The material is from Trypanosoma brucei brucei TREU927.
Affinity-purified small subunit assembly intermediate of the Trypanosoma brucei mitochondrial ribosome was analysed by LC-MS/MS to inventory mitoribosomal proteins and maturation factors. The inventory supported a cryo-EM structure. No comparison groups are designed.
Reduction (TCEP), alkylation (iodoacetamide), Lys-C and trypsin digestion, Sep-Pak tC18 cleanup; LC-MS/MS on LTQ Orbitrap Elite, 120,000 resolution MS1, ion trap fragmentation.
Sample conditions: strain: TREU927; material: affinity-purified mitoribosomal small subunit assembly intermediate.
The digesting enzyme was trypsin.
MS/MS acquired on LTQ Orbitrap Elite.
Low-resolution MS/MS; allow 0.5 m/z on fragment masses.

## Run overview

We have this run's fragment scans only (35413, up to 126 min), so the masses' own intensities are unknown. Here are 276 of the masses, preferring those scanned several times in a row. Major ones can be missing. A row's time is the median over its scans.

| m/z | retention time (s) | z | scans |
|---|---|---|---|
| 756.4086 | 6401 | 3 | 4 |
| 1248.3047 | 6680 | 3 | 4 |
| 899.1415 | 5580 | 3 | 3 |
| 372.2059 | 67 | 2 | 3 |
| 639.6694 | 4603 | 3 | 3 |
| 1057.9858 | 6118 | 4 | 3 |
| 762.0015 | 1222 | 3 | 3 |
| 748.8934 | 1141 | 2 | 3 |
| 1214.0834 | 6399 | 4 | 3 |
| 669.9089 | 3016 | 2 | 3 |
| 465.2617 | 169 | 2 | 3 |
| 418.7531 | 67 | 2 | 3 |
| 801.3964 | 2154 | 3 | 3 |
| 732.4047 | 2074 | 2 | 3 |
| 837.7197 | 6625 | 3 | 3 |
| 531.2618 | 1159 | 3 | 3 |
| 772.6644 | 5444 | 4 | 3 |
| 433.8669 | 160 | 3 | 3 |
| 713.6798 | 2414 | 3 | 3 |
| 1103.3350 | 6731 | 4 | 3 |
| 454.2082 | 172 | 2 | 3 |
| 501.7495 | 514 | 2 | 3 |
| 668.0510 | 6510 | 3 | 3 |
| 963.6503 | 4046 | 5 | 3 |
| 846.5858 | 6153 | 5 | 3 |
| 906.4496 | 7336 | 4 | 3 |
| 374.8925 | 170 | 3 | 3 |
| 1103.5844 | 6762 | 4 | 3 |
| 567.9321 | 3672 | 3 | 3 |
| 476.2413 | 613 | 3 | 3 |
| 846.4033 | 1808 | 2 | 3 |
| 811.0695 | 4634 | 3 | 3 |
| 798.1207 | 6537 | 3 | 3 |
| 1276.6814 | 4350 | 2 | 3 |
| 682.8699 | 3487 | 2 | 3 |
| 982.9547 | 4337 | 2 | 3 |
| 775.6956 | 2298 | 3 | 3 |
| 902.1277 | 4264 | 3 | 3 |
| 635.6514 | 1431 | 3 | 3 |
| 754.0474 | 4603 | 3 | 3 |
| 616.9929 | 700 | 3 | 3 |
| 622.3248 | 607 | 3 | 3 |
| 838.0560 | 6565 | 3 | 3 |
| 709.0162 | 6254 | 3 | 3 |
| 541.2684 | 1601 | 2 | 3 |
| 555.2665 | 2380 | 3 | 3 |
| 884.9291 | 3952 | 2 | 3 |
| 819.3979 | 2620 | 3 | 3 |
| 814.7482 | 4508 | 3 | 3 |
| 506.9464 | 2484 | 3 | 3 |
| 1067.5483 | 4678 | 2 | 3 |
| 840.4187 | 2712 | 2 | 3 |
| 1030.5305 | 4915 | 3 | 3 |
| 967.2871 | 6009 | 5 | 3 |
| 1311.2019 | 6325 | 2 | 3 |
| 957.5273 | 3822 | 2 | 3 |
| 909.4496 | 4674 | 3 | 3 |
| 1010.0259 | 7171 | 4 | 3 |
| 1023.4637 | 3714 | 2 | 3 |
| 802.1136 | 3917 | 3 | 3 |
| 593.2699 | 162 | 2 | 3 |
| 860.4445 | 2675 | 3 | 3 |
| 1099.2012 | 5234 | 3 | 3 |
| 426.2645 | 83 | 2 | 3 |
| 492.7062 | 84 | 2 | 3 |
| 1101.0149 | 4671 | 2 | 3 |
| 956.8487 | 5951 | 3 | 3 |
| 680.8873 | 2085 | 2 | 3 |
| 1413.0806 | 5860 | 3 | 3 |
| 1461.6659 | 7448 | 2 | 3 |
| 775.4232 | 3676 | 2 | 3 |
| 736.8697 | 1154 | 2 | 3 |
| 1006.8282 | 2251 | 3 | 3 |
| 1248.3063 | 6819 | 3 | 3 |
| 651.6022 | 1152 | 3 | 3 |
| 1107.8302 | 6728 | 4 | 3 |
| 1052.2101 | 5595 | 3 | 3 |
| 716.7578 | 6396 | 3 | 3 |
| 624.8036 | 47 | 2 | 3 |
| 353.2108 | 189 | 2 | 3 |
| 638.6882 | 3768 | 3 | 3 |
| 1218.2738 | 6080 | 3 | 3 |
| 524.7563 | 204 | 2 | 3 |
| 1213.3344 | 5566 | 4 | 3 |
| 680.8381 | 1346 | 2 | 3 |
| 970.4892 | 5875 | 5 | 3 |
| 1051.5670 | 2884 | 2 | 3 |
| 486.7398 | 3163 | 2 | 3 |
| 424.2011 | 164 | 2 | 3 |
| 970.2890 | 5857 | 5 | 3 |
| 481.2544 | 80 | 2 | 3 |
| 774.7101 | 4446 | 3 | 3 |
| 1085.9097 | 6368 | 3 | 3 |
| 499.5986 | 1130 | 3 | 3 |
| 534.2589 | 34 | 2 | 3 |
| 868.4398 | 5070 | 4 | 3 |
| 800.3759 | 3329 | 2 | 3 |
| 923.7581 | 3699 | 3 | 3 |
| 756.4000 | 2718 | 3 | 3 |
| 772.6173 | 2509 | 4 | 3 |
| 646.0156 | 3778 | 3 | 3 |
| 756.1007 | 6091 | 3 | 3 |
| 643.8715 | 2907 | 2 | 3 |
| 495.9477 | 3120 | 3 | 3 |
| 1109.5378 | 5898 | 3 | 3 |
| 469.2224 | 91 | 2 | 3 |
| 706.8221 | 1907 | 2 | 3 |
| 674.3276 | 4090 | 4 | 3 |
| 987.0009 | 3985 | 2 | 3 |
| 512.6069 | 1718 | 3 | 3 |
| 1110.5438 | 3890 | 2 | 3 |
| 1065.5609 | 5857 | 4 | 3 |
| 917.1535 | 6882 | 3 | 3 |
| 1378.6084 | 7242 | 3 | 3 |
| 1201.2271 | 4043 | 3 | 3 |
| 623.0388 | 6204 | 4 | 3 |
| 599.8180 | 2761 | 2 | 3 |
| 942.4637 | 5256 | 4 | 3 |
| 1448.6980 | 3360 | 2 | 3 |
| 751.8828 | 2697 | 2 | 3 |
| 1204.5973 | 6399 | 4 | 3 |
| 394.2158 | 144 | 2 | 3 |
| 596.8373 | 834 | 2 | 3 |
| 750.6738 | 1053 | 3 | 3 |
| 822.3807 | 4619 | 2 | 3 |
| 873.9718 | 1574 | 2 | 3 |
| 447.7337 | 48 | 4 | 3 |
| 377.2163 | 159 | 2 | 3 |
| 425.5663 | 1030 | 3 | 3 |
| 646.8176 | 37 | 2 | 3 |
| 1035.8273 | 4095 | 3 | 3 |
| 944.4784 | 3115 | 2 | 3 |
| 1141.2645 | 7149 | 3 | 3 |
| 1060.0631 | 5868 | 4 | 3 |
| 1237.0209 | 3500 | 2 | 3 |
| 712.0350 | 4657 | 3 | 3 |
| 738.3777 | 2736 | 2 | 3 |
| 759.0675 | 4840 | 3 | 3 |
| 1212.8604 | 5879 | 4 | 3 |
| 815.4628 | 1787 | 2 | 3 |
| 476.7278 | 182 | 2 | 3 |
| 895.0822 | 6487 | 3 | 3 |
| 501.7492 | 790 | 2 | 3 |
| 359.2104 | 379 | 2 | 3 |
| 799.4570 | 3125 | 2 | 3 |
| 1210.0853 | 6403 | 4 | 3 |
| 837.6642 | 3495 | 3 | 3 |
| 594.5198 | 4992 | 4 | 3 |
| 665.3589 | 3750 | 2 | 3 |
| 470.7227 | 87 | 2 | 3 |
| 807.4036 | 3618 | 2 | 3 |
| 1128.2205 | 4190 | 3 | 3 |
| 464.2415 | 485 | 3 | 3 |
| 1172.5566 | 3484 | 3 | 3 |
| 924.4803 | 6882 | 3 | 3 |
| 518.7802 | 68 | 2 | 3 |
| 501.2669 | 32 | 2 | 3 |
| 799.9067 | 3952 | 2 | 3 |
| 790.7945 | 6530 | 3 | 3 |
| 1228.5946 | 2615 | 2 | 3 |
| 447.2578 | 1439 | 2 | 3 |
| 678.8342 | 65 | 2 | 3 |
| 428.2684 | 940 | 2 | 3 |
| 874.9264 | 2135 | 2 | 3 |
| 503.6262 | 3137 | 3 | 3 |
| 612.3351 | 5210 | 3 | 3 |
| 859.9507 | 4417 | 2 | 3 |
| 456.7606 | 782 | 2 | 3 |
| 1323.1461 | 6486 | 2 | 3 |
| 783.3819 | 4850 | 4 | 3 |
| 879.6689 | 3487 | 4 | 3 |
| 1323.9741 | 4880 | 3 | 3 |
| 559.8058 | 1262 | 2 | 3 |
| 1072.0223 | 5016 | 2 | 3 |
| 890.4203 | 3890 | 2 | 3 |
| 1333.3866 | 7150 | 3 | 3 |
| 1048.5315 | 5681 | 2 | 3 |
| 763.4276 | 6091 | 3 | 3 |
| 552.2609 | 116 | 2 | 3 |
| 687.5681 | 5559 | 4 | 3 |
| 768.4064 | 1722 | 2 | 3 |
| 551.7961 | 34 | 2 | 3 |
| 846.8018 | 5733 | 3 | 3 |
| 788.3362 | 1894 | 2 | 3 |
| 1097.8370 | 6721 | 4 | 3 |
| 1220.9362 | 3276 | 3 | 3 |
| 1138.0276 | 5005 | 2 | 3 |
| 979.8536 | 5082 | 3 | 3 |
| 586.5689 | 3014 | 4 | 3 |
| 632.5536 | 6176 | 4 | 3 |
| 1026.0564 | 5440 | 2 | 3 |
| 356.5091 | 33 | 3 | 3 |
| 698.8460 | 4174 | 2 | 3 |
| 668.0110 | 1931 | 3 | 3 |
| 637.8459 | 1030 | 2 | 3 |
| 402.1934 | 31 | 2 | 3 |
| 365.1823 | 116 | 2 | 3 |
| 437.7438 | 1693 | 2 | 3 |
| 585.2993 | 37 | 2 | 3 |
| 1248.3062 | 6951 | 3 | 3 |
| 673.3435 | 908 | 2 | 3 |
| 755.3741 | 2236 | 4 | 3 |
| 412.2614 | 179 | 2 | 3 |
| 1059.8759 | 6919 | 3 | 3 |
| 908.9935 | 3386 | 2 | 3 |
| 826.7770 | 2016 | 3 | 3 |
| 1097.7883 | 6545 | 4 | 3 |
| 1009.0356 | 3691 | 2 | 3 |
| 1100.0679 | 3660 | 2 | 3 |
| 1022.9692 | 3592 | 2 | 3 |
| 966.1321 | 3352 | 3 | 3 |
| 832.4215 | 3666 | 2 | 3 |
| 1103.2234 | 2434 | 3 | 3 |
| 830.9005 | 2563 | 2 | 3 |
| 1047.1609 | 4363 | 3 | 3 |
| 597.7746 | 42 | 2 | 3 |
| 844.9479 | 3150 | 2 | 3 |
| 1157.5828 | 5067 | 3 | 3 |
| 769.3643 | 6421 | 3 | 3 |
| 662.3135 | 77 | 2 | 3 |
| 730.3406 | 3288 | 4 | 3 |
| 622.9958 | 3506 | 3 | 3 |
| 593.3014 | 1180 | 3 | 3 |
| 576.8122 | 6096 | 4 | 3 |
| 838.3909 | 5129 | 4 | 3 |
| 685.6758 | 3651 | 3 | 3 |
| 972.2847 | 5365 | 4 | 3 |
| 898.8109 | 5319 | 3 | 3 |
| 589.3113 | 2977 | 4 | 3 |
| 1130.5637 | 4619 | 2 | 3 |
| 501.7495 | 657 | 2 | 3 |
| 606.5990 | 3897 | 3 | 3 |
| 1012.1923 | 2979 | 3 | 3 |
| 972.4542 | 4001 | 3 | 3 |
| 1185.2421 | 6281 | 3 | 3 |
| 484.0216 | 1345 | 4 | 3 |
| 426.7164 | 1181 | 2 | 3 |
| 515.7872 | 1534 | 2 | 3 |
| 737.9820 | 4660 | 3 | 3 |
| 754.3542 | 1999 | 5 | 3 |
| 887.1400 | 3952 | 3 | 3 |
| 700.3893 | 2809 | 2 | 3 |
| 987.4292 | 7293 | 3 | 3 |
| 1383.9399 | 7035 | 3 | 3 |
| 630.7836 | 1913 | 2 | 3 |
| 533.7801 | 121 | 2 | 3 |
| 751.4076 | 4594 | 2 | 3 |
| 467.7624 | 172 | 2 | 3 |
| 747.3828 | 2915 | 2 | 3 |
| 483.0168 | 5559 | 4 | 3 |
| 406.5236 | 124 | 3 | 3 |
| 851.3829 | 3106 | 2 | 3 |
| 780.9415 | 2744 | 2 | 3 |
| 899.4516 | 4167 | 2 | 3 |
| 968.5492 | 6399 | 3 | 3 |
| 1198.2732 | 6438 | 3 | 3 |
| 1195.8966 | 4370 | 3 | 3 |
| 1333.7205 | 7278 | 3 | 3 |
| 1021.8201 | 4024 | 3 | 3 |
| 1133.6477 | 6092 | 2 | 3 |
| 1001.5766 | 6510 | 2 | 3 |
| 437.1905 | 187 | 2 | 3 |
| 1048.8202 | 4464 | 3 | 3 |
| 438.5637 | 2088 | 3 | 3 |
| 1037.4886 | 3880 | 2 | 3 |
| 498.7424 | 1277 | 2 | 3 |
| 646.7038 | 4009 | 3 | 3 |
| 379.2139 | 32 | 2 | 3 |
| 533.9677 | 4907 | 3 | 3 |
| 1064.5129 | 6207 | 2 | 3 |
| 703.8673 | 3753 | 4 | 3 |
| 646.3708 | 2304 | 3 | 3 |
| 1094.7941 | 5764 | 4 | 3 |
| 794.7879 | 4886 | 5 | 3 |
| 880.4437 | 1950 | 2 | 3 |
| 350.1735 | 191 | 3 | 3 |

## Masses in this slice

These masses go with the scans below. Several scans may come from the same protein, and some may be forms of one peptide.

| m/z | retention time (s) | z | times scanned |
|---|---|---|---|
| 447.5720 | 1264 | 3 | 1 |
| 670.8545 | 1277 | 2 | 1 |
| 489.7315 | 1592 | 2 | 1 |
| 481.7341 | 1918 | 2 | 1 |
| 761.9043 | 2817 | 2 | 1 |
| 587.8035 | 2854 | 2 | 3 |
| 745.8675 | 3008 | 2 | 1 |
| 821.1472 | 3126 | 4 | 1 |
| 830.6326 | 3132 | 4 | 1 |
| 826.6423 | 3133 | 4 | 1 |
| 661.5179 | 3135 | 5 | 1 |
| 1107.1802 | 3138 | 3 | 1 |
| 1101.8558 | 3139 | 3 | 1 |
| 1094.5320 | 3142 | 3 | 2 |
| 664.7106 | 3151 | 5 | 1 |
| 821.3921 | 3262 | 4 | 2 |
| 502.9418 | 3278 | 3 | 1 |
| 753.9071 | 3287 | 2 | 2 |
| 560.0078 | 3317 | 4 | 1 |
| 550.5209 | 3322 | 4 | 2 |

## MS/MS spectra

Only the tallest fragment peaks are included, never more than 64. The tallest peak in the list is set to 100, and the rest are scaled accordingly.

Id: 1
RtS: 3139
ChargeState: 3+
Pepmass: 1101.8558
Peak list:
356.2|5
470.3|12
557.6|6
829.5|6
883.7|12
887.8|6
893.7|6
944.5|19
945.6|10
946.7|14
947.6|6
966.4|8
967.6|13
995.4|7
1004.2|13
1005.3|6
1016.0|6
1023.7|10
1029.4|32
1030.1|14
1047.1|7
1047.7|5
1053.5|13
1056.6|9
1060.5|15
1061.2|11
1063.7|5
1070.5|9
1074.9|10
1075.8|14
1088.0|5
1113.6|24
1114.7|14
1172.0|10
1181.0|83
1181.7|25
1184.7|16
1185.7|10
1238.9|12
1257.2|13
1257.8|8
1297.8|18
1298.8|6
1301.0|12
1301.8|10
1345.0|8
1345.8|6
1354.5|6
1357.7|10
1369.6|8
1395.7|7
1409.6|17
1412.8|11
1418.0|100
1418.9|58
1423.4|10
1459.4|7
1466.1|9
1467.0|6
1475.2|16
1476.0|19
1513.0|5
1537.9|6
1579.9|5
Possible identities:
#1 FAHNPYVDPDGVEVTEVDIAPFNTHEQIK and a sodium ion in place of a proton (+21.982 Da), position not fixed by the fragments, probability 0.40
Source protein: Uncharacterized protein (Tb10.70.7650, Q38CI0), if the peptide is right
Peak identities:
- 1113.6: y(9)
- 557.6: y(9)²⁺
- 1184.7: y(10)
- 1297.8: y(11)
- 1412.8: y(12)
- 1074.9: y(19)²⁺
- 1181.0: y(21)²⁺
- 1369.6: y(24)²⁺
- 1418.0: y(25)²⁺
- 1475.2: y(26)²⁺
- 1029.4: y(27)³⁺
- 356.2: b(3)
- 470.3: b(4)
- 829.5: b(7)
- 944.5: b(8)
- 946.7: b(17)²⁺
- 1004.2: b(18)²⁺
- 1060.5: b(19)²⁺
- 1395.7: y(12)-NH3
- 945.6: b(8)+i
- 1114.7: y(9)+i
- 1185.7: y(10)+i
- 1298.8: y(11)+i

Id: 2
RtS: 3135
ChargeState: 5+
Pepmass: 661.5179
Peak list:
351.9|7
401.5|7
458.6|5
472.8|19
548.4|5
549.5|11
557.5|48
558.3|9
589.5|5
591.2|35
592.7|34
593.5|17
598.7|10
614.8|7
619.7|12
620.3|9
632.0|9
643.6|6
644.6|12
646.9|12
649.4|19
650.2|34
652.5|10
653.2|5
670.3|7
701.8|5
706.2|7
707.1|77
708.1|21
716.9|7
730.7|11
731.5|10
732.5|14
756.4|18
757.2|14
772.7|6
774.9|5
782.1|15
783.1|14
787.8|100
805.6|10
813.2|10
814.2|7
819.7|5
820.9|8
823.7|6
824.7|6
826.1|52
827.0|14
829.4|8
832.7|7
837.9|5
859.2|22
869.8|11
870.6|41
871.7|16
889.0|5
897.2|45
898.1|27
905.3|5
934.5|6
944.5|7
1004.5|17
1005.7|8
Possible identities:
#1 FAHNPYVDPDGVEVTEVDIAPFNTHEQIK plus a sodium ion in place of a proton (+21.982 Da), site not determined, probability 0.40
Source protein: Uncharacterized protein (Tb10.70.7650, Q38CI0), if the peptide is right
Peak identities:
- 557.5: y(9)²⁺
- 592.7: y(10)²⁺
- 649.4: y(11)²⁺
- 707.1: y(12)²⁺
- 756.4: y(13)²⁺
- 820.9: y(14)²⁺
- 787.8: y(21)³⁺
- 826.1: y(22)³⁺
- 829.4: b(7)
- 944.5: b(8)
- 472.8: b(8)²⁺
- 732.5: b(13)²⁺
- 782.1: b(14)²⁺
- 897.2: b(16)²⁺

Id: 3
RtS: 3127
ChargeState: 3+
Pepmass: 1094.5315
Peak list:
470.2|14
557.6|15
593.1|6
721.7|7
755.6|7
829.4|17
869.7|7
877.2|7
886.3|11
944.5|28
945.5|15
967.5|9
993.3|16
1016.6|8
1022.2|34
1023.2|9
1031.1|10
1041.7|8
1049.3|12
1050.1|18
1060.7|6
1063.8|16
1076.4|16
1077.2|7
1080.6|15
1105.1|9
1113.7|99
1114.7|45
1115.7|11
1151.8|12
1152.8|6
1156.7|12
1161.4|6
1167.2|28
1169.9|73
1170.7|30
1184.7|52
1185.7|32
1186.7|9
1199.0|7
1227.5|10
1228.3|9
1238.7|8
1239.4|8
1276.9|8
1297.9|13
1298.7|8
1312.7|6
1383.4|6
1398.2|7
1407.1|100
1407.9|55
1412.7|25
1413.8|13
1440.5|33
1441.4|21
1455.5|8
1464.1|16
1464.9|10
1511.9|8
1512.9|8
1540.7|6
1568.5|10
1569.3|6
Possible identities:
#1 FAHNPYVDPDGVEVTEVDIAPFNTHEQIK, probability 0.99
Source protein: Uncharacterized protein (Tb10.70.7650, Q38CI0)
Peak identities:
- 755.6: y(6)
- 1016.6: y(8)
- 1113.7: y(9)
- 557.6: y(9)²⁺
- 1184.7: y(10)
- 593.1: y(10)²⁺
- 1297.9: y(11)
- 1412.7: y(12)
- 1511.9: y(13)
- 1063.8: y(19)²⁺
- 1169.9: y(21)²⁺
- 1227.5: y(22)²⁺
- 1276.9: y(23)²⁺
- 1407.1: y(25)²⁺
- 1464.1: y(26)²⁺
- 1022.2: y(27)³⁺
- 470.2: b(4)
- 829.4: b(7)
- 944.5: b(8)
- 1156.7: b(10)
- 1312.7: b(12)
- 721.7: b(13)²⁺
- 1540.7: b(14)
- 886.3: b(16)²⁺
- 993.3: b(18)²⁺
- 1049.3: b(19)²⁺
- 1383.4: b(25)²⁺
- 1568.5: b(28)²⁺
- 877.2: b(16)-H2O²⁺
- 945.5: b(8)+i
- 1114.7: y(9)+i
- 1185.7: y(10)+i
- 1298.7: y(11)+i
- 1413.8: y(12)+i
- 1512.9: y(13)+i

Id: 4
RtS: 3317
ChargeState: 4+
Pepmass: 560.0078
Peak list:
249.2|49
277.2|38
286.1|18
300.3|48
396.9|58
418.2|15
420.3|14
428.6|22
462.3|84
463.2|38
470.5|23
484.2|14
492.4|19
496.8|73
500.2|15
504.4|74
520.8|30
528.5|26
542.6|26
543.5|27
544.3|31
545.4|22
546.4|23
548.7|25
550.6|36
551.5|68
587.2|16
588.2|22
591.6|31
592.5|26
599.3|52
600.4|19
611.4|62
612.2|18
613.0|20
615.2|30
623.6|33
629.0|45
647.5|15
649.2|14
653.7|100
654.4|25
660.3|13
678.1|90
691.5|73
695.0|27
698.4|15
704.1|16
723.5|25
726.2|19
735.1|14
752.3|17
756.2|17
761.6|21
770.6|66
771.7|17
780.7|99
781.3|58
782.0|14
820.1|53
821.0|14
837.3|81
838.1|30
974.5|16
Possible identities: no peptide assigned

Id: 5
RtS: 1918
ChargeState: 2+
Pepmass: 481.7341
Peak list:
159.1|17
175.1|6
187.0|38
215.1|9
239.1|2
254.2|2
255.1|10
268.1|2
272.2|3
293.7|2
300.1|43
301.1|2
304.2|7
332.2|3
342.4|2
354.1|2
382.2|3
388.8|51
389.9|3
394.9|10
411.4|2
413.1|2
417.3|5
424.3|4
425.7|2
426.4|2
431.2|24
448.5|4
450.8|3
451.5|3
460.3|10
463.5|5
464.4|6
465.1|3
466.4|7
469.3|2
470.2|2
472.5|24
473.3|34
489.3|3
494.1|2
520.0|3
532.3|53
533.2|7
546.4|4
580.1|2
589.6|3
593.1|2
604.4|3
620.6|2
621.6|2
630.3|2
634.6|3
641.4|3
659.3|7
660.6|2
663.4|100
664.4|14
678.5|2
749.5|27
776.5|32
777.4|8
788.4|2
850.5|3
Possible identities:
#1 DALMDLER, probability 0.99
Source protein: Uncharacterized protein (Tb10.70.7650, Q38CI0)
Peak identities:
- 175.1: y(1)
- 304.2: y(2)
- 417.3: y(3)
- 532.3: y(4)
- 663.4: y(5)
- 332.2: y(5)²⁺
- 776.5: y(6)
- 388.8: y(6)²⁺
- 424.3: y(7)²⁺
- 187.0: b(2)
- 300.1: b(3)
- 431.2: b(4)
- 546.4: b(5)
- 659.3: b(6)
- 788.4: b(7)
- 413.1: b(4)-H2O
- 641.4: b(6)-H2O
- 159.1: a(2)
- 272.2: a(3)
- 472.5: p-H2O²⁺
- 533.2: y(4)+i
- 664.4: y(5)+i
- 777.4: y(6)+i

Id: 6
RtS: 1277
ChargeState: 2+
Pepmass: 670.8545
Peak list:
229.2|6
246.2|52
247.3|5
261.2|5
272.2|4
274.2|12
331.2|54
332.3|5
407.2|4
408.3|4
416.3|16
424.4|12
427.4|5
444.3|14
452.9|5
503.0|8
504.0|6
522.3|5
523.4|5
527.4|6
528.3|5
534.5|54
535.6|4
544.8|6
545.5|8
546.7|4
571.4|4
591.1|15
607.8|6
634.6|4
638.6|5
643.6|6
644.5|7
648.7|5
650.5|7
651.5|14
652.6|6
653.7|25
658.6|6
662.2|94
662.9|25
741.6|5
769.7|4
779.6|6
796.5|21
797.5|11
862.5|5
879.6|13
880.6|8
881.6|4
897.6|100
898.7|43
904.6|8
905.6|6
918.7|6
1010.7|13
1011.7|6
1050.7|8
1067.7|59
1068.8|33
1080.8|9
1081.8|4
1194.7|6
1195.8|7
Possible identities:
#1 C[+57.0215]IGITKPFYNK, probability 0.99
Source protein: Uncharacterized protein (Tb10.70.7650, Q38CI0)
Peak identities:
- 261.2: y(2)
- 424.4: y(3)
- 571.4: y(4)
- 796.5: y(6)
- 897.6: y(7)
- 1010.7: y(8)
- 1067.7: y(9)
- 534.5: y(9)²⁺
- 591.1: y(10)²⁺
- 274.2: b(2)
- 331.2: b(3)
- 444.3: b(4)
- 545.5: b(5)
- 1080.8: b(9)
- 1194.7: b(10)
- 407.2: y(3)-NH3
- 650.5: y(5)-H2O
- 651.5: y(5)-NH3
- 779.6: y(6)-NH3
- 879.6: y(7)-H2O
- 1050.7: y(9)-NH3
- 527.4: b(5)-H2O
- 246.2: a(2)
- 416.3: a(4)
- 662.2: p-H2O²⁺
- 652.6: y(5)-NH3+i
- 797.5: y(6)+i
- 898.7: y(7)+i
- 1011.7: y(8)+i
- 1068.8: y(9)+i
- 1081.8: b(9)+i

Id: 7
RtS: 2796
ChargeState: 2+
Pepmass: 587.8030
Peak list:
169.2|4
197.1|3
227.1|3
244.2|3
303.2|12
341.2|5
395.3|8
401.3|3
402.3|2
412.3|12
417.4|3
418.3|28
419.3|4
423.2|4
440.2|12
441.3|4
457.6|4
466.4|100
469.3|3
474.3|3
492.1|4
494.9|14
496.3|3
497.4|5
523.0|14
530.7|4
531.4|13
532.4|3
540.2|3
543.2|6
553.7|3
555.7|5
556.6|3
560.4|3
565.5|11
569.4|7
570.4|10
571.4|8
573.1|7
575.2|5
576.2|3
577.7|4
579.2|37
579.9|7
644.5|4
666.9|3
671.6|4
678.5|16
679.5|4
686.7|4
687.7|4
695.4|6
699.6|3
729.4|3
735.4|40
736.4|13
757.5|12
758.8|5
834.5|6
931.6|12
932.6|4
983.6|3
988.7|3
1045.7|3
Possible identities:
#1 WGPVGFIDGAR, probability 0.99
Source protein: Uncharacterized protein (Tb10.70.7650, Q38CI0)
Peak identities:
- 303.2: y(3)
- 418.3: y(4)
- 531.4: y(5)
- 678.5: y(6)
- 735.4: y(7)
- 834.5: y(8)
- 931.6: y(9)
- 466.4: y(9)²⁺
- 988.7: y(10)
- 494.9: y(10)²⁺
- 244.2: b(2)
- 341.2: b(3)
- 440.2: b(4)
- 497.4: b(5)
- 644.5: b(6)
- 757.5: b(7)
- 412.3: a(4)
- 469.3: a(5)
- 579.2: p-H2O²⁺
- 419.3: y(4)+i
- 441.3: b(4)+i
- 532.4: y(5)+i
- 679.5: y(6)+i
- 736.4: y(7)+i
- 932.6: y(9)+i

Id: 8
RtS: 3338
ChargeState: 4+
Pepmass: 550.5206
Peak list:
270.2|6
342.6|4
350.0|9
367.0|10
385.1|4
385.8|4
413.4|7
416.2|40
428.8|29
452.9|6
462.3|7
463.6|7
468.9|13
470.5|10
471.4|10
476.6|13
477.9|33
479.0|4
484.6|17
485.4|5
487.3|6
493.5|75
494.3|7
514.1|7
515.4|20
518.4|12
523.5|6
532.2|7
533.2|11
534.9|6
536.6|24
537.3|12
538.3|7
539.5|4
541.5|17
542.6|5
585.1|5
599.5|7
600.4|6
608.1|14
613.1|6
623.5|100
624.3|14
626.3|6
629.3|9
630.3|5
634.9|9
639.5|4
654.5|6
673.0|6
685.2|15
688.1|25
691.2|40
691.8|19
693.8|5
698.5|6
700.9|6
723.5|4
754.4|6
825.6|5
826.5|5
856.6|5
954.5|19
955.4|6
Possible identities:
#1 GAPHLYDAEFLESAVHWTR, probability 0.99
Source protein: Uncharacterized protein (Tb10.70.7650, Q38CI0)
Peak identities:
- 462.3: y(3)
- 350.0: y(5)²⁺
- 428.8: y(7)²⁺
- 493.5: y(8)²⁺
- 367.0: y(9)³⁺
- 623.5: y(10)²⁺
- 416.2: y(10)³⁺
- 688.1: y(11)²⁺
- 723.5: y(12)²⁺
- 691.2: y(17)³⁺
- 639.5: b(6)
- 754.4: b(7)
- 954.5: b(9)
- 477.9: b(9)²⁺
- 608.1: b(11)²⁺
- 468.9: b(9)-H2O²⁺
- 955.4: b(9)+i

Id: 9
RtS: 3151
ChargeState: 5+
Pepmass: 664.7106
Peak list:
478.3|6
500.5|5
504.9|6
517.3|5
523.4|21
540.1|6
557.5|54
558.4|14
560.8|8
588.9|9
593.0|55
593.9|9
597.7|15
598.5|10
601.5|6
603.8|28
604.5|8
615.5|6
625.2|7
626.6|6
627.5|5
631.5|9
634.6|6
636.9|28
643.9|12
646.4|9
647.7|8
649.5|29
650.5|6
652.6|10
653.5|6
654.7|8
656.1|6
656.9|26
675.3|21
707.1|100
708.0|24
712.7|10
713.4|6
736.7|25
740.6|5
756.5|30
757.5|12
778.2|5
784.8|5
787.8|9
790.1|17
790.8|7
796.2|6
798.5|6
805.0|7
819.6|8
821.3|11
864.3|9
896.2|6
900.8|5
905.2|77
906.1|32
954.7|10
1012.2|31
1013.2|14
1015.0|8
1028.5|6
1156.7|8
Possible identities: not identified

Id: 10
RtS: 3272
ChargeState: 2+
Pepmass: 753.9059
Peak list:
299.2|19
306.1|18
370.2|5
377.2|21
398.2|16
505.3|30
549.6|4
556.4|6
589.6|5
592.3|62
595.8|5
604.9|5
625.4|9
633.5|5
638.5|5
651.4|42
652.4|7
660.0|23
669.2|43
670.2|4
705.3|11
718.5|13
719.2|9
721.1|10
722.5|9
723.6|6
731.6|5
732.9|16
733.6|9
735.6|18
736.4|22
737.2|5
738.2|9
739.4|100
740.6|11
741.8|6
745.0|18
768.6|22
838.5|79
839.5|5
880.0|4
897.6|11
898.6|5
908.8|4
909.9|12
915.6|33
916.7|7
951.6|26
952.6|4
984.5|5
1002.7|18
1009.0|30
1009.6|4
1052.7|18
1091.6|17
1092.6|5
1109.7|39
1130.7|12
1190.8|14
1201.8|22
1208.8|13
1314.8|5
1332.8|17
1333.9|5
Possible identities:
#1 GLQVGTLVFSQAMR, probability 0.99
Source protein: Uncharacterized protein (Tb10.70.7650, Q38CI0)
Peak identities:
- 306.1: y(2)
- 377.2: y(3)
- 505.3: y(4)
- 592.3: y(5)
- 739.4: y(6)
- 838.5: y(7)
- 951.6: y(8)
- 1052.7: y(9)
- 1109.7: y(10)
- 1208.8: y(11)
- 604.9: y(11)²⁺
- 669.2: y(12)²⁺
- 299.2: b(3)
- 398.2: b(4)
- 556.4: b(6)
- 768.6: b(8)
- 915.6: b(9)
- 1002.7: b(10)
- 1130.7: b(11)
- 1201.8: b(12)
- 1332.8: b(13)
- 722.5: y(6)-NH3
- 1091.6: y(10)-H2O
- 660.0: y(12)-H2O²⁺
- 651.4: b(7)-H2O
- 897.6: b(9)-H2O
- 984.5: b(10)-H2O
- 1314.8: b(13)-H2O
- 370.2: a(4)
- 745.0: p-H2O²⁺
- 839.5: y(7)+i
- 916.7: b(9)+i
- 952.6: y(8)+i
- 1333.9: b(13)+i

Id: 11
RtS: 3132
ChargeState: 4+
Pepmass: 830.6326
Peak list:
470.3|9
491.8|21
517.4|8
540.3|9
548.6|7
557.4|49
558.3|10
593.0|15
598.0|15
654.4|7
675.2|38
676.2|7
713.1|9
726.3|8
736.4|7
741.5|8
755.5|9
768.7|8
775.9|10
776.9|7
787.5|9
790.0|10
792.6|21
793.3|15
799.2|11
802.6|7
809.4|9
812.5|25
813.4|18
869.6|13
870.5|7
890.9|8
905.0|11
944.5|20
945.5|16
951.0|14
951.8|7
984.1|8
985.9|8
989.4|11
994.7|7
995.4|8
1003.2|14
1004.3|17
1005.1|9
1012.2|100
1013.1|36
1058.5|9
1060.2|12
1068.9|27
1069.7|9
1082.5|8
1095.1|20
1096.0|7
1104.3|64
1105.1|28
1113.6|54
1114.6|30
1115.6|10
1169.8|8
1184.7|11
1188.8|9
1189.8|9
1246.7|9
Relative to scan 3, the neutral mass is about 37.93 Da heavier. Shared peaks include that scan's b(4), y(6), y(9), y(9)²⁺, y(10), y(10)²⁺ and y(21)²⁺. Moved by the same mass, divided by the ion's charge: scan 3's b(16)²⁺ to 905.0, b(18)²⁺ to 1012.2.
Possible identities:
#1 FAHNPYVDPDGVEVTEVDIAPFNTHEQIK, carrying a calcium ion in place of two protons (+37.947 Da) at an undetermined site, probability 0.90
Source protein: Uncharacterized protein (Tb10.70.7650, Q38CI0)
Peak identities:
- 517.4: y(4)
- 654.4: y(5)
- 755.5: y(6)
- 869.6: y(7)
- 1113.6: y(9)
- 557.4: y(9)²⁺
- 1184.7: y(10)
- 593.0: y(10)²⁺
- 985.9: y(17)²⁺
- 1169.8: y(21)²⁺
- 951.0: y(25)³⁺
- 470.3: b(4)
- 491.8: b(8)²⁺
- 598.0: b(10)²⁺
- 790.0: b(14)²⁺
- 905.0: b(16)²⁺
- 1012.2: b(18)²⁺
- 1068.9: b(19)²⁺
- 1104.3: b(20)²⁺
- 1003.2: b(18)-H2O²⁺
- 1058.5: y(28)³⁺ or b(28)³⁺
- 870.5: y(7)+i
- 1114.6: y(9)+i

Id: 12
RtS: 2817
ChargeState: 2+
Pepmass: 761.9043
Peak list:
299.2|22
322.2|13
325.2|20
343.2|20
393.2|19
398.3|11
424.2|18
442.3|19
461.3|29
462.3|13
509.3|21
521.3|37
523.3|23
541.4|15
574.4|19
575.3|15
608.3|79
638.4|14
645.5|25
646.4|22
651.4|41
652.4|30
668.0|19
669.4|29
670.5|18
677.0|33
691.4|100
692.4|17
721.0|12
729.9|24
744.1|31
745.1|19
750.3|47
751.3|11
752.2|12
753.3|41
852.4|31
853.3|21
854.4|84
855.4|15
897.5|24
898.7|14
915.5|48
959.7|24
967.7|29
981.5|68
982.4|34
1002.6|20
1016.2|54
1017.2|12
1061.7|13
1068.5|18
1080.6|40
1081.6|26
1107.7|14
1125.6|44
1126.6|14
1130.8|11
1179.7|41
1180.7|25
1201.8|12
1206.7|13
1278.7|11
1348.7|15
Compared with scan 10, the neutral mass is about 16.00 Da heavier. The peaks in common include that scan's b(3), b(4), b(9), b(10), b(11) and b(12). Shifted by that mass: that scan's b(13) to 1348.7, y(2) to 322.2, y(3) to 393.2, y(4) to 521.3, y(5) to 608.3.
Possible identities:
#1 GLQVGTLVFSQAM[+15.9949]R, probability 0.99
Source protein: Uncharacterized protein (Tb10.70.7650, Q38CI0)
Peak identities:
- 322.2: y(2)
- 393.2: y(3)
- 521.3: y(4)
- 608.3: y(5)
- 854.4: y(7)
- 967.7: y(8)
- 1068.5: y(9)
- 1125.6: y(10)
- 677.0: y(12)²⁺
- 299.2: b(3)
- 398.3: b(4)
- 669.4: b(7)
- 915.5: b(9)
- 1002.6: b(10)
- 1130.8: b(11)
- 1201.8: b(12)
- 1348.7: b(13)
- 651.4: b(7)-H2O
- 897.5: b(9)-H2O
- 753.3: p-H2O²⁺
- 855.4: y(7)+i
- 898.7: b(9)-H2O+i
- 1126.6: y(10)+i

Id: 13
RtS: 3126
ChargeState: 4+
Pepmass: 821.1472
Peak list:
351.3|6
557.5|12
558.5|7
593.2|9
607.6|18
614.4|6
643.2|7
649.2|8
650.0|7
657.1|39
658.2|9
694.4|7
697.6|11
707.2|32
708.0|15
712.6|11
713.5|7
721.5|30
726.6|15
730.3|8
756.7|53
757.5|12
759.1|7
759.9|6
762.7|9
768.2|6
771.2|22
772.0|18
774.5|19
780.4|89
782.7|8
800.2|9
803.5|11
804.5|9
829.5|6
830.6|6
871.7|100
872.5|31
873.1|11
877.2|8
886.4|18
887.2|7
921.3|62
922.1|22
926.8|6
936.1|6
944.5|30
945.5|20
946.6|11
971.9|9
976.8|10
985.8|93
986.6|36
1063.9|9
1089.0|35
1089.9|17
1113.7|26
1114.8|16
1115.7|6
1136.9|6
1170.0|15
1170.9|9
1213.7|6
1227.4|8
The same neutral mass as scan 3, in a different charge state and at about the same time. Shared peaks include that scan's b(8), b(13)²⁺, b(16)²⁺, y(9), y(9)²⁺, y(19)²⁺, y(21)²⁺ and y(22)²⁺.
Possible identities:
#1 FAHNPYVDPDGVEVTEVDIAPFNTHEQIK, probability 0.99
Source protein: Uncharacterized protein (Tb10.70.7650, Q38CI0)
Peak identities:
- 1113.7: y(9)
- 557.5: y(9)²⁺
- 707.2: y(12)²⁺
- 756.7: y(13)²⁺
- 871.7: y(15)²⁺
- 921.3: y(16)²⁺
- 614.4: y(16)³⁺
- 985.8: y(17)²⁺
- 1063.9: y(19)²⁺
- 1170.0: y(21)²⁺
- 780.4: y(21)³⁺
- 1227.4: y(22)²⁺
- 730.3: b(6)
- 829.5: b(7)
- 944.5: b(8)
- 1213.7: b(11)
- 607.6: b(11)²⁺
- 657.1: b(12)²⁺
- 721.5: b(13)²⁺
- 771.2: b(14)²⁺
- 886.4: b(16)²⁺
- 945.5: b(8)+i
- 1114.8: y(9)+i

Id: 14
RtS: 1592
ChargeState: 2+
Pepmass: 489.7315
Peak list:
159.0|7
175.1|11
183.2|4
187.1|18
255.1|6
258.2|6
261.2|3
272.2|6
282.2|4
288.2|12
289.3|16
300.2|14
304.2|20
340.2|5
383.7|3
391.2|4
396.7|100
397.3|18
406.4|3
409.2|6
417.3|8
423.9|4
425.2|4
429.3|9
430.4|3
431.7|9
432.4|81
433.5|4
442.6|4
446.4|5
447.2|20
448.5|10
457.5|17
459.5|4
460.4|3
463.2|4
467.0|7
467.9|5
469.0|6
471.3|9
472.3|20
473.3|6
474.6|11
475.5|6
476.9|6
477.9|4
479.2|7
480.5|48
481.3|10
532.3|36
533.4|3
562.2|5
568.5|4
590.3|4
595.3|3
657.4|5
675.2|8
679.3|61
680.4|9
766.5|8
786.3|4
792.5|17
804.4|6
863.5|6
Compared with scan 5, this peptide measures about 15.99 Da heavier. Shared peaks include that scan's b(2), b(3), y(1), y(2), y(3) and y(4). Shifted by that mass, divided by the ion's charge: that scan's b(4) to 447.2, b(5) to 562.2, b(7) to 804.4, y(5) to 679.3, y(5)²⁺ to 340.2.
Possible identities:
#1 DALM[+15.9949]DLER, probability 0.99
Source protein: Uncharacterized protein (Tb10.70.7650, Q38CI0)
Peak identities:
- 175.1: y(1)
- 304.2: y(2)
- 417.3: y(3)
- 532.3: y(4)
- 679.3: y(5)
- 340.2: y(5)²⁺
- 792.5: y(6)
- 396.7: y(6)²⁺
- 863.5: y(7)
- 432.4: y(7)²⁺
- 187.1: b(2)
- 300.2: b(3)
- 447.2: b(4)
- 562.2: b(5)
- 804.4: b(7)
- 282.2: b(3)-H2O
- 429.3: b(4)-H2O
- 657.4: b(6)-H2O
- 786.3: b(7)-H2O
- 159.0: a(2)
- 272.2: a(3)
- 480.5: p-H2O²⁺
- 430.4: b(4)-H2O+i
- 533.4: y(4)+i
- 680.4: y(5)+i

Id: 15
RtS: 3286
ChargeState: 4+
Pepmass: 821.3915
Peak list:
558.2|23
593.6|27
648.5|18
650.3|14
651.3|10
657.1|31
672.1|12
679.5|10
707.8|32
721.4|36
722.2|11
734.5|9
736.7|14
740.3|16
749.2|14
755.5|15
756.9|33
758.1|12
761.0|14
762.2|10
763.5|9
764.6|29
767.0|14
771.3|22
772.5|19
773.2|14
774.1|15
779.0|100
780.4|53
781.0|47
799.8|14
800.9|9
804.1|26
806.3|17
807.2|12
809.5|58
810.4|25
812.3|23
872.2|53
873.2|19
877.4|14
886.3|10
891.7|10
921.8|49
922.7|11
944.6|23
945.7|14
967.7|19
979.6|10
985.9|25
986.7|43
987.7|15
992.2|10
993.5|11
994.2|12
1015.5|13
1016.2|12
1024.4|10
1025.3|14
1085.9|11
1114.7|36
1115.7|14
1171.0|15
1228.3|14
Against scan 13, this peptide measures about 0.98 Da heavier. Shared peaks include that scan's b(12)²⁺, b(13)²⁺, y(13)²⁺, y(15)²⁺, y(17)²⁺ and y(21)³⁺.
Possible identities:
#1 FAHNPYVDPDGVEVTEVDIAPFN[+0.9840]THEQIK, probability 0.80
#2 FAHNPYVDPDGVEVTEVDIAPFNTHEQ[+0.9840]IK, probability 0.10
Source protein: Uncharacterized protein (Tb10.70.7650, Q38CI0)
Peak identities (best match):
- 755.5: y(6)
- 1114.7: y(9)
- 756.9: y(13)²⁺
- 872.2: y(15)²⁺
- 921.8: y(16)²⁺
- 985.9: y(17)²⁺
- 780.4: y(21)³⁺
- 657.1: b(12)²⁺
- 721.4: b(13)²⁺
- 1115.7: y(9)+i

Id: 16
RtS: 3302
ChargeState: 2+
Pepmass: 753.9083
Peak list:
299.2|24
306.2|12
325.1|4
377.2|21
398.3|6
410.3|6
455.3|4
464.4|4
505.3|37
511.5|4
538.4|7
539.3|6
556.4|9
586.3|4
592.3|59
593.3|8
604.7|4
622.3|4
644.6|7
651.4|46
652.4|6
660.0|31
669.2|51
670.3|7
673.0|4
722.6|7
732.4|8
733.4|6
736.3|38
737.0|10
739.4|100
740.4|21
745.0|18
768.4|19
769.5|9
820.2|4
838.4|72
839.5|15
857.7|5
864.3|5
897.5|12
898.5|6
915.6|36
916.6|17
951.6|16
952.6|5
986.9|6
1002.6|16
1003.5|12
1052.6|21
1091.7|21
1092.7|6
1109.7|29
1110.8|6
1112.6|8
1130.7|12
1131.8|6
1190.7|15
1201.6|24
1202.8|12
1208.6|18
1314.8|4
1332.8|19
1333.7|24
Same precursor as scan 10. Recurring here: that scan's y(5), y(6), y(7), y(8), y(9), y(10), y(11) and y(12)²⁺.
Possible identities:
#1 GLQVGTLVFSQAMR, probability 0.99
Source protein: Uncharacterized protein (Tb10.70.7650, Q38CI0)
Peak identities:
- 306.2: y(2)
- 377.2: y(3)
- 505.3: y(4)
- 592.3: y(5)
- 739.4: y(6)
- 838.4: y(7)
- 951.6: y(8)
- 1052.6: y(9)
- 1109.7: y(10)
- 1208.6: y(11)
- 669.2: y(12)²⁺
- 299.2: b(3)
- 398.3: b(4)
- 455.3: b(5)
- 556.4: b(6)
- 768.4: b(8)
- 915.6: b(9)
- 1002.6: b(10)
- 1130.7: b(11)
- 1201.6: b(12)
- 1332.8: b(13)
- 1091.7: y(10)-H2O
- 1190.7: y(11)-H2O
- 660.0: y(12)-H2O²⁺
- 538.4: b(6)-H2O
- 651.4: b(7)-H2O
- 897.5: b(9)-H2O
- 1112.6: b(11)-H2O
- 1314.8: b(13)-H2O
- 745.0: p-H2O²⁺
- 593.3: y(5)+i
- 740.4: y(6)+i
- 769.5: b(8)+i
- 839.5: y(7)+i
- 916.6: b(9)+i
- 952.6: y(8)+i
- 1003.5: b(10)+i
- 1092.7: y(10)-H2O+i
- 1110.8: y(10)+i
- 1131.8: b(11)+i
- 1202.8: b(12)+i

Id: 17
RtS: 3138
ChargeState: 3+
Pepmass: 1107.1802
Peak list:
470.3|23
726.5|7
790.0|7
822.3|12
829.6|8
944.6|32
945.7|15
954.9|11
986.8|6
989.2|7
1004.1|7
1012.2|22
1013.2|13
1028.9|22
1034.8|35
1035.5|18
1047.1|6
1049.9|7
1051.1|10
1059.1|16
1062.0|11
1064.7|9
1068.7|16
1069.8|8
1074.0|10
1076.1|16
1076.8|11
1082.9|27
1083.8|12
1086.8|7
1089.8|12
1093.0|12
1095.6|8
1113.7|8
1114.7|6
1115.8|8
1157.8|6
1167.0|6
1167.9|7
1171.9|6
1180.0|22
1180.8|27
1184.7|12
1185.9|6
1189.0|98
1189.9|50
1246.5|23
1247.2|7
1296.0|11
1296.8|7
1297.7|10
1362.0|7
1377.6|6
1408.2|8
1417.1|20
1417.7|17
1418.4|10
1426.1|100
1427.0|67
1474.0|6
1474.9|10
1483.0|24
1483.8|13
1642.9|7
Possible identities:
#1 FAHNPYVDPDGVEVTEVDIAPFNTHEQIK, carrying a potassium ion in place of a proton (+37.956 Da) at an undetermined site, probability 0.40
Source protein: Uncharacterized protein (Tb10.70.7650, Q38CI0), if the peptide is right
Peak identities:
- 1113.7: y(9)
- 1184.7: y(10)
- 1297.7: y(11)
- 1082.9: y(19)²⁺
- 1189.0: y(21)²⁺
- 1246.5: y(22)²⁺
- 1296.0: y(23)²⁺
- 1377.6: y(24)²⁺
- 1426.1: y(25)²⁺
- 1483.0: y(26)²⁺
- 1034.8: y(27)³⁺
- 470.3: b(4)
- 829.6: b(7)
- 944.6: b(8)
- 790.0: b(14)²⁺
- 954.9: b(17)²⁺
- 1012.2: b(18)²⁺
- 1068.7: b(19)²⁺
- 945.7: b(8)+i
- 1114.7: y(9)+i
- 1185.9: y(10)+i

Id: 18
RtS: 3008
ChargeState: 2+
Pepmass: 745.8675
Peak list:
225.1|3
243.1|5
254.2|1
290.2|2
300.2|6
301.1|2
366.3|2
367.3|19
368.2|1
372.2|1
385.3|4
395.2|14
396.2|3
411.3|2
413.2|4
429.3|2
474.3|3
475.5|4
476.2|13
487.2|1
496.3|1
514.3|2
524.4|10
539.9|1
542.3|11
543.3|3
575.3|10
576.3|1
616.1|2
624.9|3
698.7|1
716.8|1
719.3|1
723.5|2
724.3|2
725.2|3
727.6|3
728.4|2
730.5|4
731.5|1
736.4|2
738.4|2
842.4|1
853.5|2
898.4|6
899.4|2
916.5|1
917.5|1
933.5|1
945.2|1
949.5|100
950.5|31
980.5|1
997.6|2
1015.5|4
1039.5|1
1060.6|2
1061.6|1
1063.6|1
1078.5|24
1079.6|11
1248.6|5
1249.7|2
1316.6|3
Possible identities:
#1 ELGLEPNYVWDR, probability 0.99
Source protein: Uncharacterized protein (Tb10.70.7650, Q38CI0)
Peak identities:
- 290.2: y(2)
- 476.2: y(3)
- 575.3: y(4)
- 738.4: y(5)
- 949.5: y(7)
- 475.5: y(7)²⁺
- 1078.5: y(8)
- 1248.6: y(10)
- 624.9: y(10)²⁺
- 243.1: b(2)
- 300.2: b(3)
- 413.2: b(4)
- 542.3: b(5)
- 1015.5: b(9)
- 1316.6: b(11)
- 1060.6: y(8)-H2O
- 225.1: b(2)-H2O
- 395.2: b(4)-H2O
- 524.4: b(5)-H2O
- 898.4: b(8)-H2O
- 385.3: a(4)
- 514.3: a(5)
- 543.3: b(5)+i
- 576.3: y(4)+i
- 950.5: y(7)+i
- 1061.6: y(8)-H2O+i
- 1079.6: y(8)+i
- 1249.7: y(10)+i

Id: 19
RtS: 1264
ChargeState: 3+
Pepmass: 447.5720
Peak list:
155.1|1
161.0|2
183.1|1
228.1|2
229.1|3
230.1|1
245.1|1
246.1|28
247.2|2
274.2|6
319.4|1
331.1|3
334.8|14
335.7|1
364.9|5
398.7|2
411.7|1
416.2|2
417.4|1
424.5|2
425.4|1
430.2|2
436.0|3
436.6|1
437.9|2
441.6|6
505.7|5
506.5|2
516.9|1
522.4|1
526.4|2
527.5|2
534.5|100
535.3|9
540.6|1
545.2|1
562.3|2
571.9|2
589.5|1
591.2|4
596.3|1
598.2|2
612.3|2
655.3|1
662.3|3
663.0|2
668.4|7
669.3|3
Same neutral mass as scan 6, at another charge and at about the same time. The peaks in common include that scan's b(2), b(3), y(9)²⁺ and y(10)²⁺.
Possible identities:
#1 C[+57.0215]IGITKPFYNK, probability 0.99
Source protein: Uncharacterized protein (Tb10.70.7650, Q38CI0)
Peak identities:
- 668.4: y(5)
- 334.8: y(5)²⁺
- 398.7: y(6)²⁺
- 505.7: y(8)²⁺
- 534.5: y(9)²⁺
- 591.2: y(10)²⁺
- 274.2: b(2)
- 331.1: b(3)
- 246.1: a(2)
- 669.3: y(5)+i

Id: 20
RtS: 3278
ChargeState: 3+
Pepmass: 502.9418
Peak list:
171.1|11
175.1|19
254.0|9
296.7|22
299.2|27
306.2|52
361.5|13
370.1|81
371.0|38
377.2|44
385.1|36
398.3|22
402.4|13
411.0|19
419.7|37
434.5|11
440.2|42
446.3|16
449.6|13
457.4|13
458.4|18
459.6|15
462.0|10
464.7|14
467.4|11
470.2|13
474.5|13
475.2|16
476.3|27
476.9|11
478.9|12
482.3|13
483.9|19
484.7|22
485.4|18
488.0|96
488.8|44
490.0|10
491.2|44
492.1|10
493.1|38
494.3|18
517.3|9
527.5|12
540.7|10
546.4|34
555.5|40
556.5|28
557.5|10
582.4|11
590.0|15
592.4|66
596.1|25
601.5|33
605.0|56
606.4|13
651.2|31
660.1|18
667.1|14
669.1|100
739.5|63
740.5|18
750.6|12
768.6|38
Same neutral mass as scan 16, at another charge and at about the same time. Recurring here: that scan's b(3), b(4), b(8), y(2), y(3), y(5), y(6) and y(12)²⁺.
Possible identities:
#1 GLQVGTLVFSQAMR, probability 0.99
Source protein: Uncharacterized protein (Tb10.70.7650, Q38CI0)
Peak identities:
- 175.1: y(1)
- 306.2: y(2)
- 377.2: y(3)
- 592.4: y(5)
- 739.5: y(6)
- 419.7: y(7)²⁺
- 476.3: y(8)²⁺
- 555.5: y(10)²⁺
- 605.0: y(11)²⁺
- 669.1: y(12)²⁺
- 171.1: b(2)
- 299.2: b(3)
- 398.3: b(4)
- 768.6: b(8)
- 385.1: b(8)²⁺
- 458.4: b(9)²⁺
- 601.5: b(12)²⁺
- 667.1: b(13)²⁺
- 493.1: b(10)-H2O²⁺
- 740.5: y(6)+i

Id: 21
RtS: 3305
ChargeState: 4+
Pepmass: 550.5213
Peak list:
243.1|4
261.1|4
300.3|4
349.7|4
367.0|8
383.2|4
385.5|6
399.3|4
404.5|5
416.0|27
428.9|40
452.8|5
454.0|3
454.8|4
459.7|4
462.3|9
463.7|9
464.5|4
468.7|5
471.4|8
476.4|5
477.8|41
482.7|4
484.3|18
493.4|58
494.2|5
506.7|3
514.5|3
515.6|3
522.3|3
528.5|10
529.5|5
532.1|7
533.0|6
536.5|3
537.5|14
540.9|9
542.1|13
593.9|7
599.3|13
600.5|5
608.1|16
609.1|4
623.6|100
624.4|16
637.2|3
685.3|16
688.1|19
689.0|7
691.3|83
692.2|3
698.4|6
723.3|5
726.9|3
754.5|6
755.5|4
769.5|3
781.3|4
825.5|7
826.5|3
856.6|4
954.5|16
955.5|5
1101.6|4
The same precursor as scan 8. The peaks in common include that scan's b(11)²⁺, y(3), y(7)²⁺, y(8)²⁺, y(10)²⁺, y(10)³⁺, y(11)²⁺ and y(17)³⁺.
Possible identities:
#1 GAPHLYDAEFLESAVHWTR, probability 0.99
Source protein: Uncharacterized protein (Tb10.70.7650, Q38CI0)
Peak identities:
- 462.3: y(3)
- 599.3: y(4)
- 698.4: y(5)
- 769.5: y(6)
- 856.6: y(7)
- 428.9: y(7)²⁺
- 493.4: y(8)²⁺
- 623.6: y(10)²⁺
- 416.0: y(10)³⁺
- 688.1: y(11)²⁺
- 691.3: y(17)³⁺
- 476.4: b(5)
- 754.5: b(7)
- 825.5: b(8)
- 954.5: b(9)
- 477.8: b(9)²⁺
- 1101.6: b(10)
- 608.1: b(11)²⁺
- 540.9: y(9)-H2O²⁺
- 600.5: y(4)+i
- 826.5: b(8)+i
- 955.5: b(9)+i

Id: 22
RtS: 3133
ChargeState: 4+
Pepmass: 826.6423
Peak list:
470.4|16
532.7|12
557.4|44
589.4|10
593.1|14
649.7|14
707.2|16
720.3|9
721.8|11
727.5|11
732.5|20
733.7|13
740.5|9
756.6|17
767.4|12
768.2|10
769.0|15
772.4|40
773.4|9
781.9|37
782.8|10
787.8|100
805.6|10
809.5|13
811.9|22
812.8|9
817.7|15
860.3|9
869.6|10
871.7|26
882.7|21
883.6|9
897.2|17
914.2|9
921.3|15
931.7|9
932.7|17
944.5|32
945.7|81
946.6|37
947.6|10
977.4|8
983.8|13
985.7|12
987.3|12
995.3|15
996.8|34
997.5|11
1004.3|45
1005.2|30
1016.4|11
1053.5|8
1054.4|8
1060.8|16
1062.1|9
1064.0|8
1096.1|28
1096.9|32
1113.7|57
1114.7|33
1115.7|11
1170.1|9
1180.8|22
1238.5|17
Against scan 3, the neutral mass is about 21.97 Da heavier. Recurring here: that scan's b(4), b(8), y(8), y(9) and y(9)²⁺. Shifted by that mass, divided by the ion's charge: that scan's b(13)²⁺ to 732.5, b(16)²⁺ to 897.2, b(18)²⁺ to 1004.3, b(19)²⁺ to 1060.8, y(21)²⁺ to 1180.8.
Possible identities:
#1 FAHNPYVDPDGVEVTEVDIAPFNTHEQIK plus a sodium ion in place of a proton (+21.982 Da), site not determined, probability 0.90
Source protein: Uncharacterized protein (Tb10.70.7650, Q38CI0)
Peak identities:
- 869.6: y(7)
- 1016.4: y(8)
- 1113.7: y(9)
- 557.4: y(9)²⁺
- 756.6: y(13)²⁺
- 871.7: y(15)²⁺
- 921.3: y(16)²⁺
- 985.7: y(17)²⁺
- 1180.8: y(21)²⁺
- 787.8: y(21)³⁺
- 945.7: y(25)³⁺
- 470.4: b(4)
- 944.5: b(8)
- 732.5: b(13)²⁺
- 781.9: b(14)²⁺
- 897.2: b(16)²⁺
- 1004.3: b(18)²⁺
- 1060.8: b(19)²⁺
- 1096.1: b(20)²⁺
- 1114.7: y(9)+i

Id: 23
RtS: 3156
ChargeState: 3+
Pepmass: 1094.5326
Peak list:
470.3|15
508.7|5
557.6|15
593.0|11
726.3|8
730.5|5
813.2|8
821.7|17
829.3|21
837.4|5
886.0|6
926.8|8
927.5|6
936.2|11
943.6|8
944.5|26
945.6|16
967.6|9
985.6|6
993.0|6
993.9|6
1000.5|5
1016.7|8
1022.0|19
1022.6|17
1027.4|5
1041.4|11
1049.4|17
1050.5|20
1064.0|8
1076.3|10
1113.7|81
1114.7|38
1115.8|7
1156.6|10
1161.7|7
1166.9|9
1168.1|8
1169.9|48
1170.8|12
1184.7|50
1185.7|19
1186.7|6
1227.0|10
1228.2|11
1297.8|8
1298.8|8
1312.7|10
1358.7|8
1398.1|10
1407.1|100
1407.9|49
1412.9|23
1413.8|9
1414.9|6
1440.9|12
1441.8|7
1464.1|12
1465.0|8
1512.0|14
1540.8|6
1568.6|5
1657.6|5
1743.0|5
The same precursor as scan 3 and at about the same time. Shared peaks include that scan's y(11), y(12), y(19)²⁺, y(21)²⁺, y(22)²⁺, y(25)²⁺, y(26)²⁺ and y(27)³⁺.
Possible identities:
#1 FAHNPYVDPDGVEVTEVDIAPFNTHEQIK, probability 0.99
Source protein: Uncharacterized protein (Tb10.70.7650, Q38CI0)
Peak identities:
- 1016.7: y(8)
- 1113.7: y(9)
- 557.6: y(9)²⁺
- 1184.7: y(10)
- 593.0: y(10)²⁺
- 1297.8: y(11)
- 1412.9: y(12)
- 985.6: y(17)²⁺
- 1064.0: y(19)²⁺
- 1169.9: y(21)²⁺
- 1227.0: y(22)²⁺
- 1407.1: y(25)²⁺
- 1464.1: y(26)²⁺
- 1022.0: y(27)³⁺
- 470.3: b(4)
- 730.5: b(6)
- 944.5: b(8)
- 1156.6: b(10)
- 1312.7: b(12)
- 1441.8: b(13)
- 1540.8: b(14)
- 821.7: b(15)²⁺
- 886.0: b(16)²⁺
- 993.0: b(18)²⁺
- 1049.4: b(19)²⁺
- 1568.6: b(28)²⁺
- 927.5: b(8)-NH3
- 1076.3: b(20)-H2O²⁺
- 1512.0: b(27)²⁺ or y(13)
- 945.6: b(8)+i
- 1114.7: y(9)+i
- 1185.7: y(10)+i
- 1413.8: y(12)+i

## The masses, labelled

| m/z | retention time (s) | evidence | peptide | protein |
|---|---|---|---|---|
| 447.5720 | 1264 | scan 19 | C[+57.0215]IGITKPFYNK | Uncharacterized protein (Q38CI0) |
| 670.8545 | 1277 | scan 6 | C[+57.0215]IGITKPFYNK | Uncharacterized protein (Q38CI0) |
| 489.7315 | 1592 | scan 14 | DALM[+15.9949]DLER | Uncharacterized protein (Q38CI0) |
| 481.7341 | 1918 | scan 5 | DALMDLER | Uncharacterized protein (Q38CI0) |
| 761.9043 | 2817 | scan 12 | GLQVGTLVFSQAM[+15.9949]R | Uncharacterized protein (Q38CI0) |
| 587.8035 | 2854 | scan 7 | WGPVGFIDGAR | Uncharacterized protein (Q38CI0) |
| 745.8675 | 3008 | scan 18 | ELGLEPNYVWDR | Uncharacterized protein (Q38CI0) |
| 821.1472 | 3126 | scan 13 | FAHNPYVDPDGVEVTEVDIAPFNTHEQIK | Uncharacterized protein (Q38CI0) |
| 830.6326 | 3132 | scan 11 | FAHNPYVDPDGVEVTEVDIAPFNTHEQIK with a calcium ion in place of two protons (+37.947 Da) (unlocalised) | Uncharacterized protein (Q38CI0) |
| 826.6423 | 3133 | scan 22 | FAHNPYVDPDGVEVTEVDIAPFNTHEQIK, carrying a sodium ion in place of a proton (+21.982 Da) at an undetermined site | Uncharacterized protein (Q38CI0) |
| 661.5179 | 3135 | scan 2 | FAHNPYVDPDGVEVTEVDIAPFNTHEQIK and a sodium ion in place of a proton (+21.982 Da), position not fixed by the fragments (only a guess) | Uncharacterized protein (Q38CI0), if the peptide is right |
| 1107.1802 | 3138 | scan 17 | FAHNPYVDPDGVEVTEVDIAPFNTHEQIK plus a potassium ion in place of a proton (+37.956 Da), site not determined (only a guess) | Uncharacterized protein (Q38CI0), if the peptide is right |
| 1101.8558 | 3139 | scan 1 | FAHNPYVDPDGVEVTEVDIAPFNTHEQIK and a sodium ion in place of a proton (+21.982 Da), position not fixed by the fragments (only a guess) | Uncharacterized protein (Q38CI0), if the peptide is right |
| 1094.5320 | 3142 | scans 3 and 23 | FAHNPYVDPDGVEVTEVDIAPFNTHEQIK | Uncharacterized protein (Q38CI0) |
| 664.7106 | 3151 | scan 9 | not assigned | - |
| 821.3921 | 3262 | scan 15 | FAHNPYVDPDGVEVTEVDIAPFN[+0.9840]THEQIK (site uncertain) | Uncharacterized protein (Q38CI0) |
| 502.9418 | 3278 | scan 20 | GLQVGTLVFSQAMR | Uncharacterized protein (Q38CI0) |
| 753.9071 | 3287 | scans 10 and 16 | GLQVGTLVFSQAMR | Uncharacterized protein (Q38CI0) |
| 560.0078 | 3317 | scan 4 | not assigned | - |
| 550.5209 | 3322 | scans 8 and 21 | GAPHLYDAEFLESAVHWTR | Uncharacterized protein (Q38CI0) |

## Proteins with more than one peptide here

- Scans 3, 5, 6, 7, 8, 10, 11, 12, 13, 14, 15, 16, 18, 19, 20, 21, 22 and 23: 7 peptides of Uncharacterized protein (Tb10.70.7650, Q38CI0). These scans cover residues 113-131, 138-148, 160-181, 187-209 and 216-244 of its 541 residues. Scans 1, 2 and 17 may belong here too.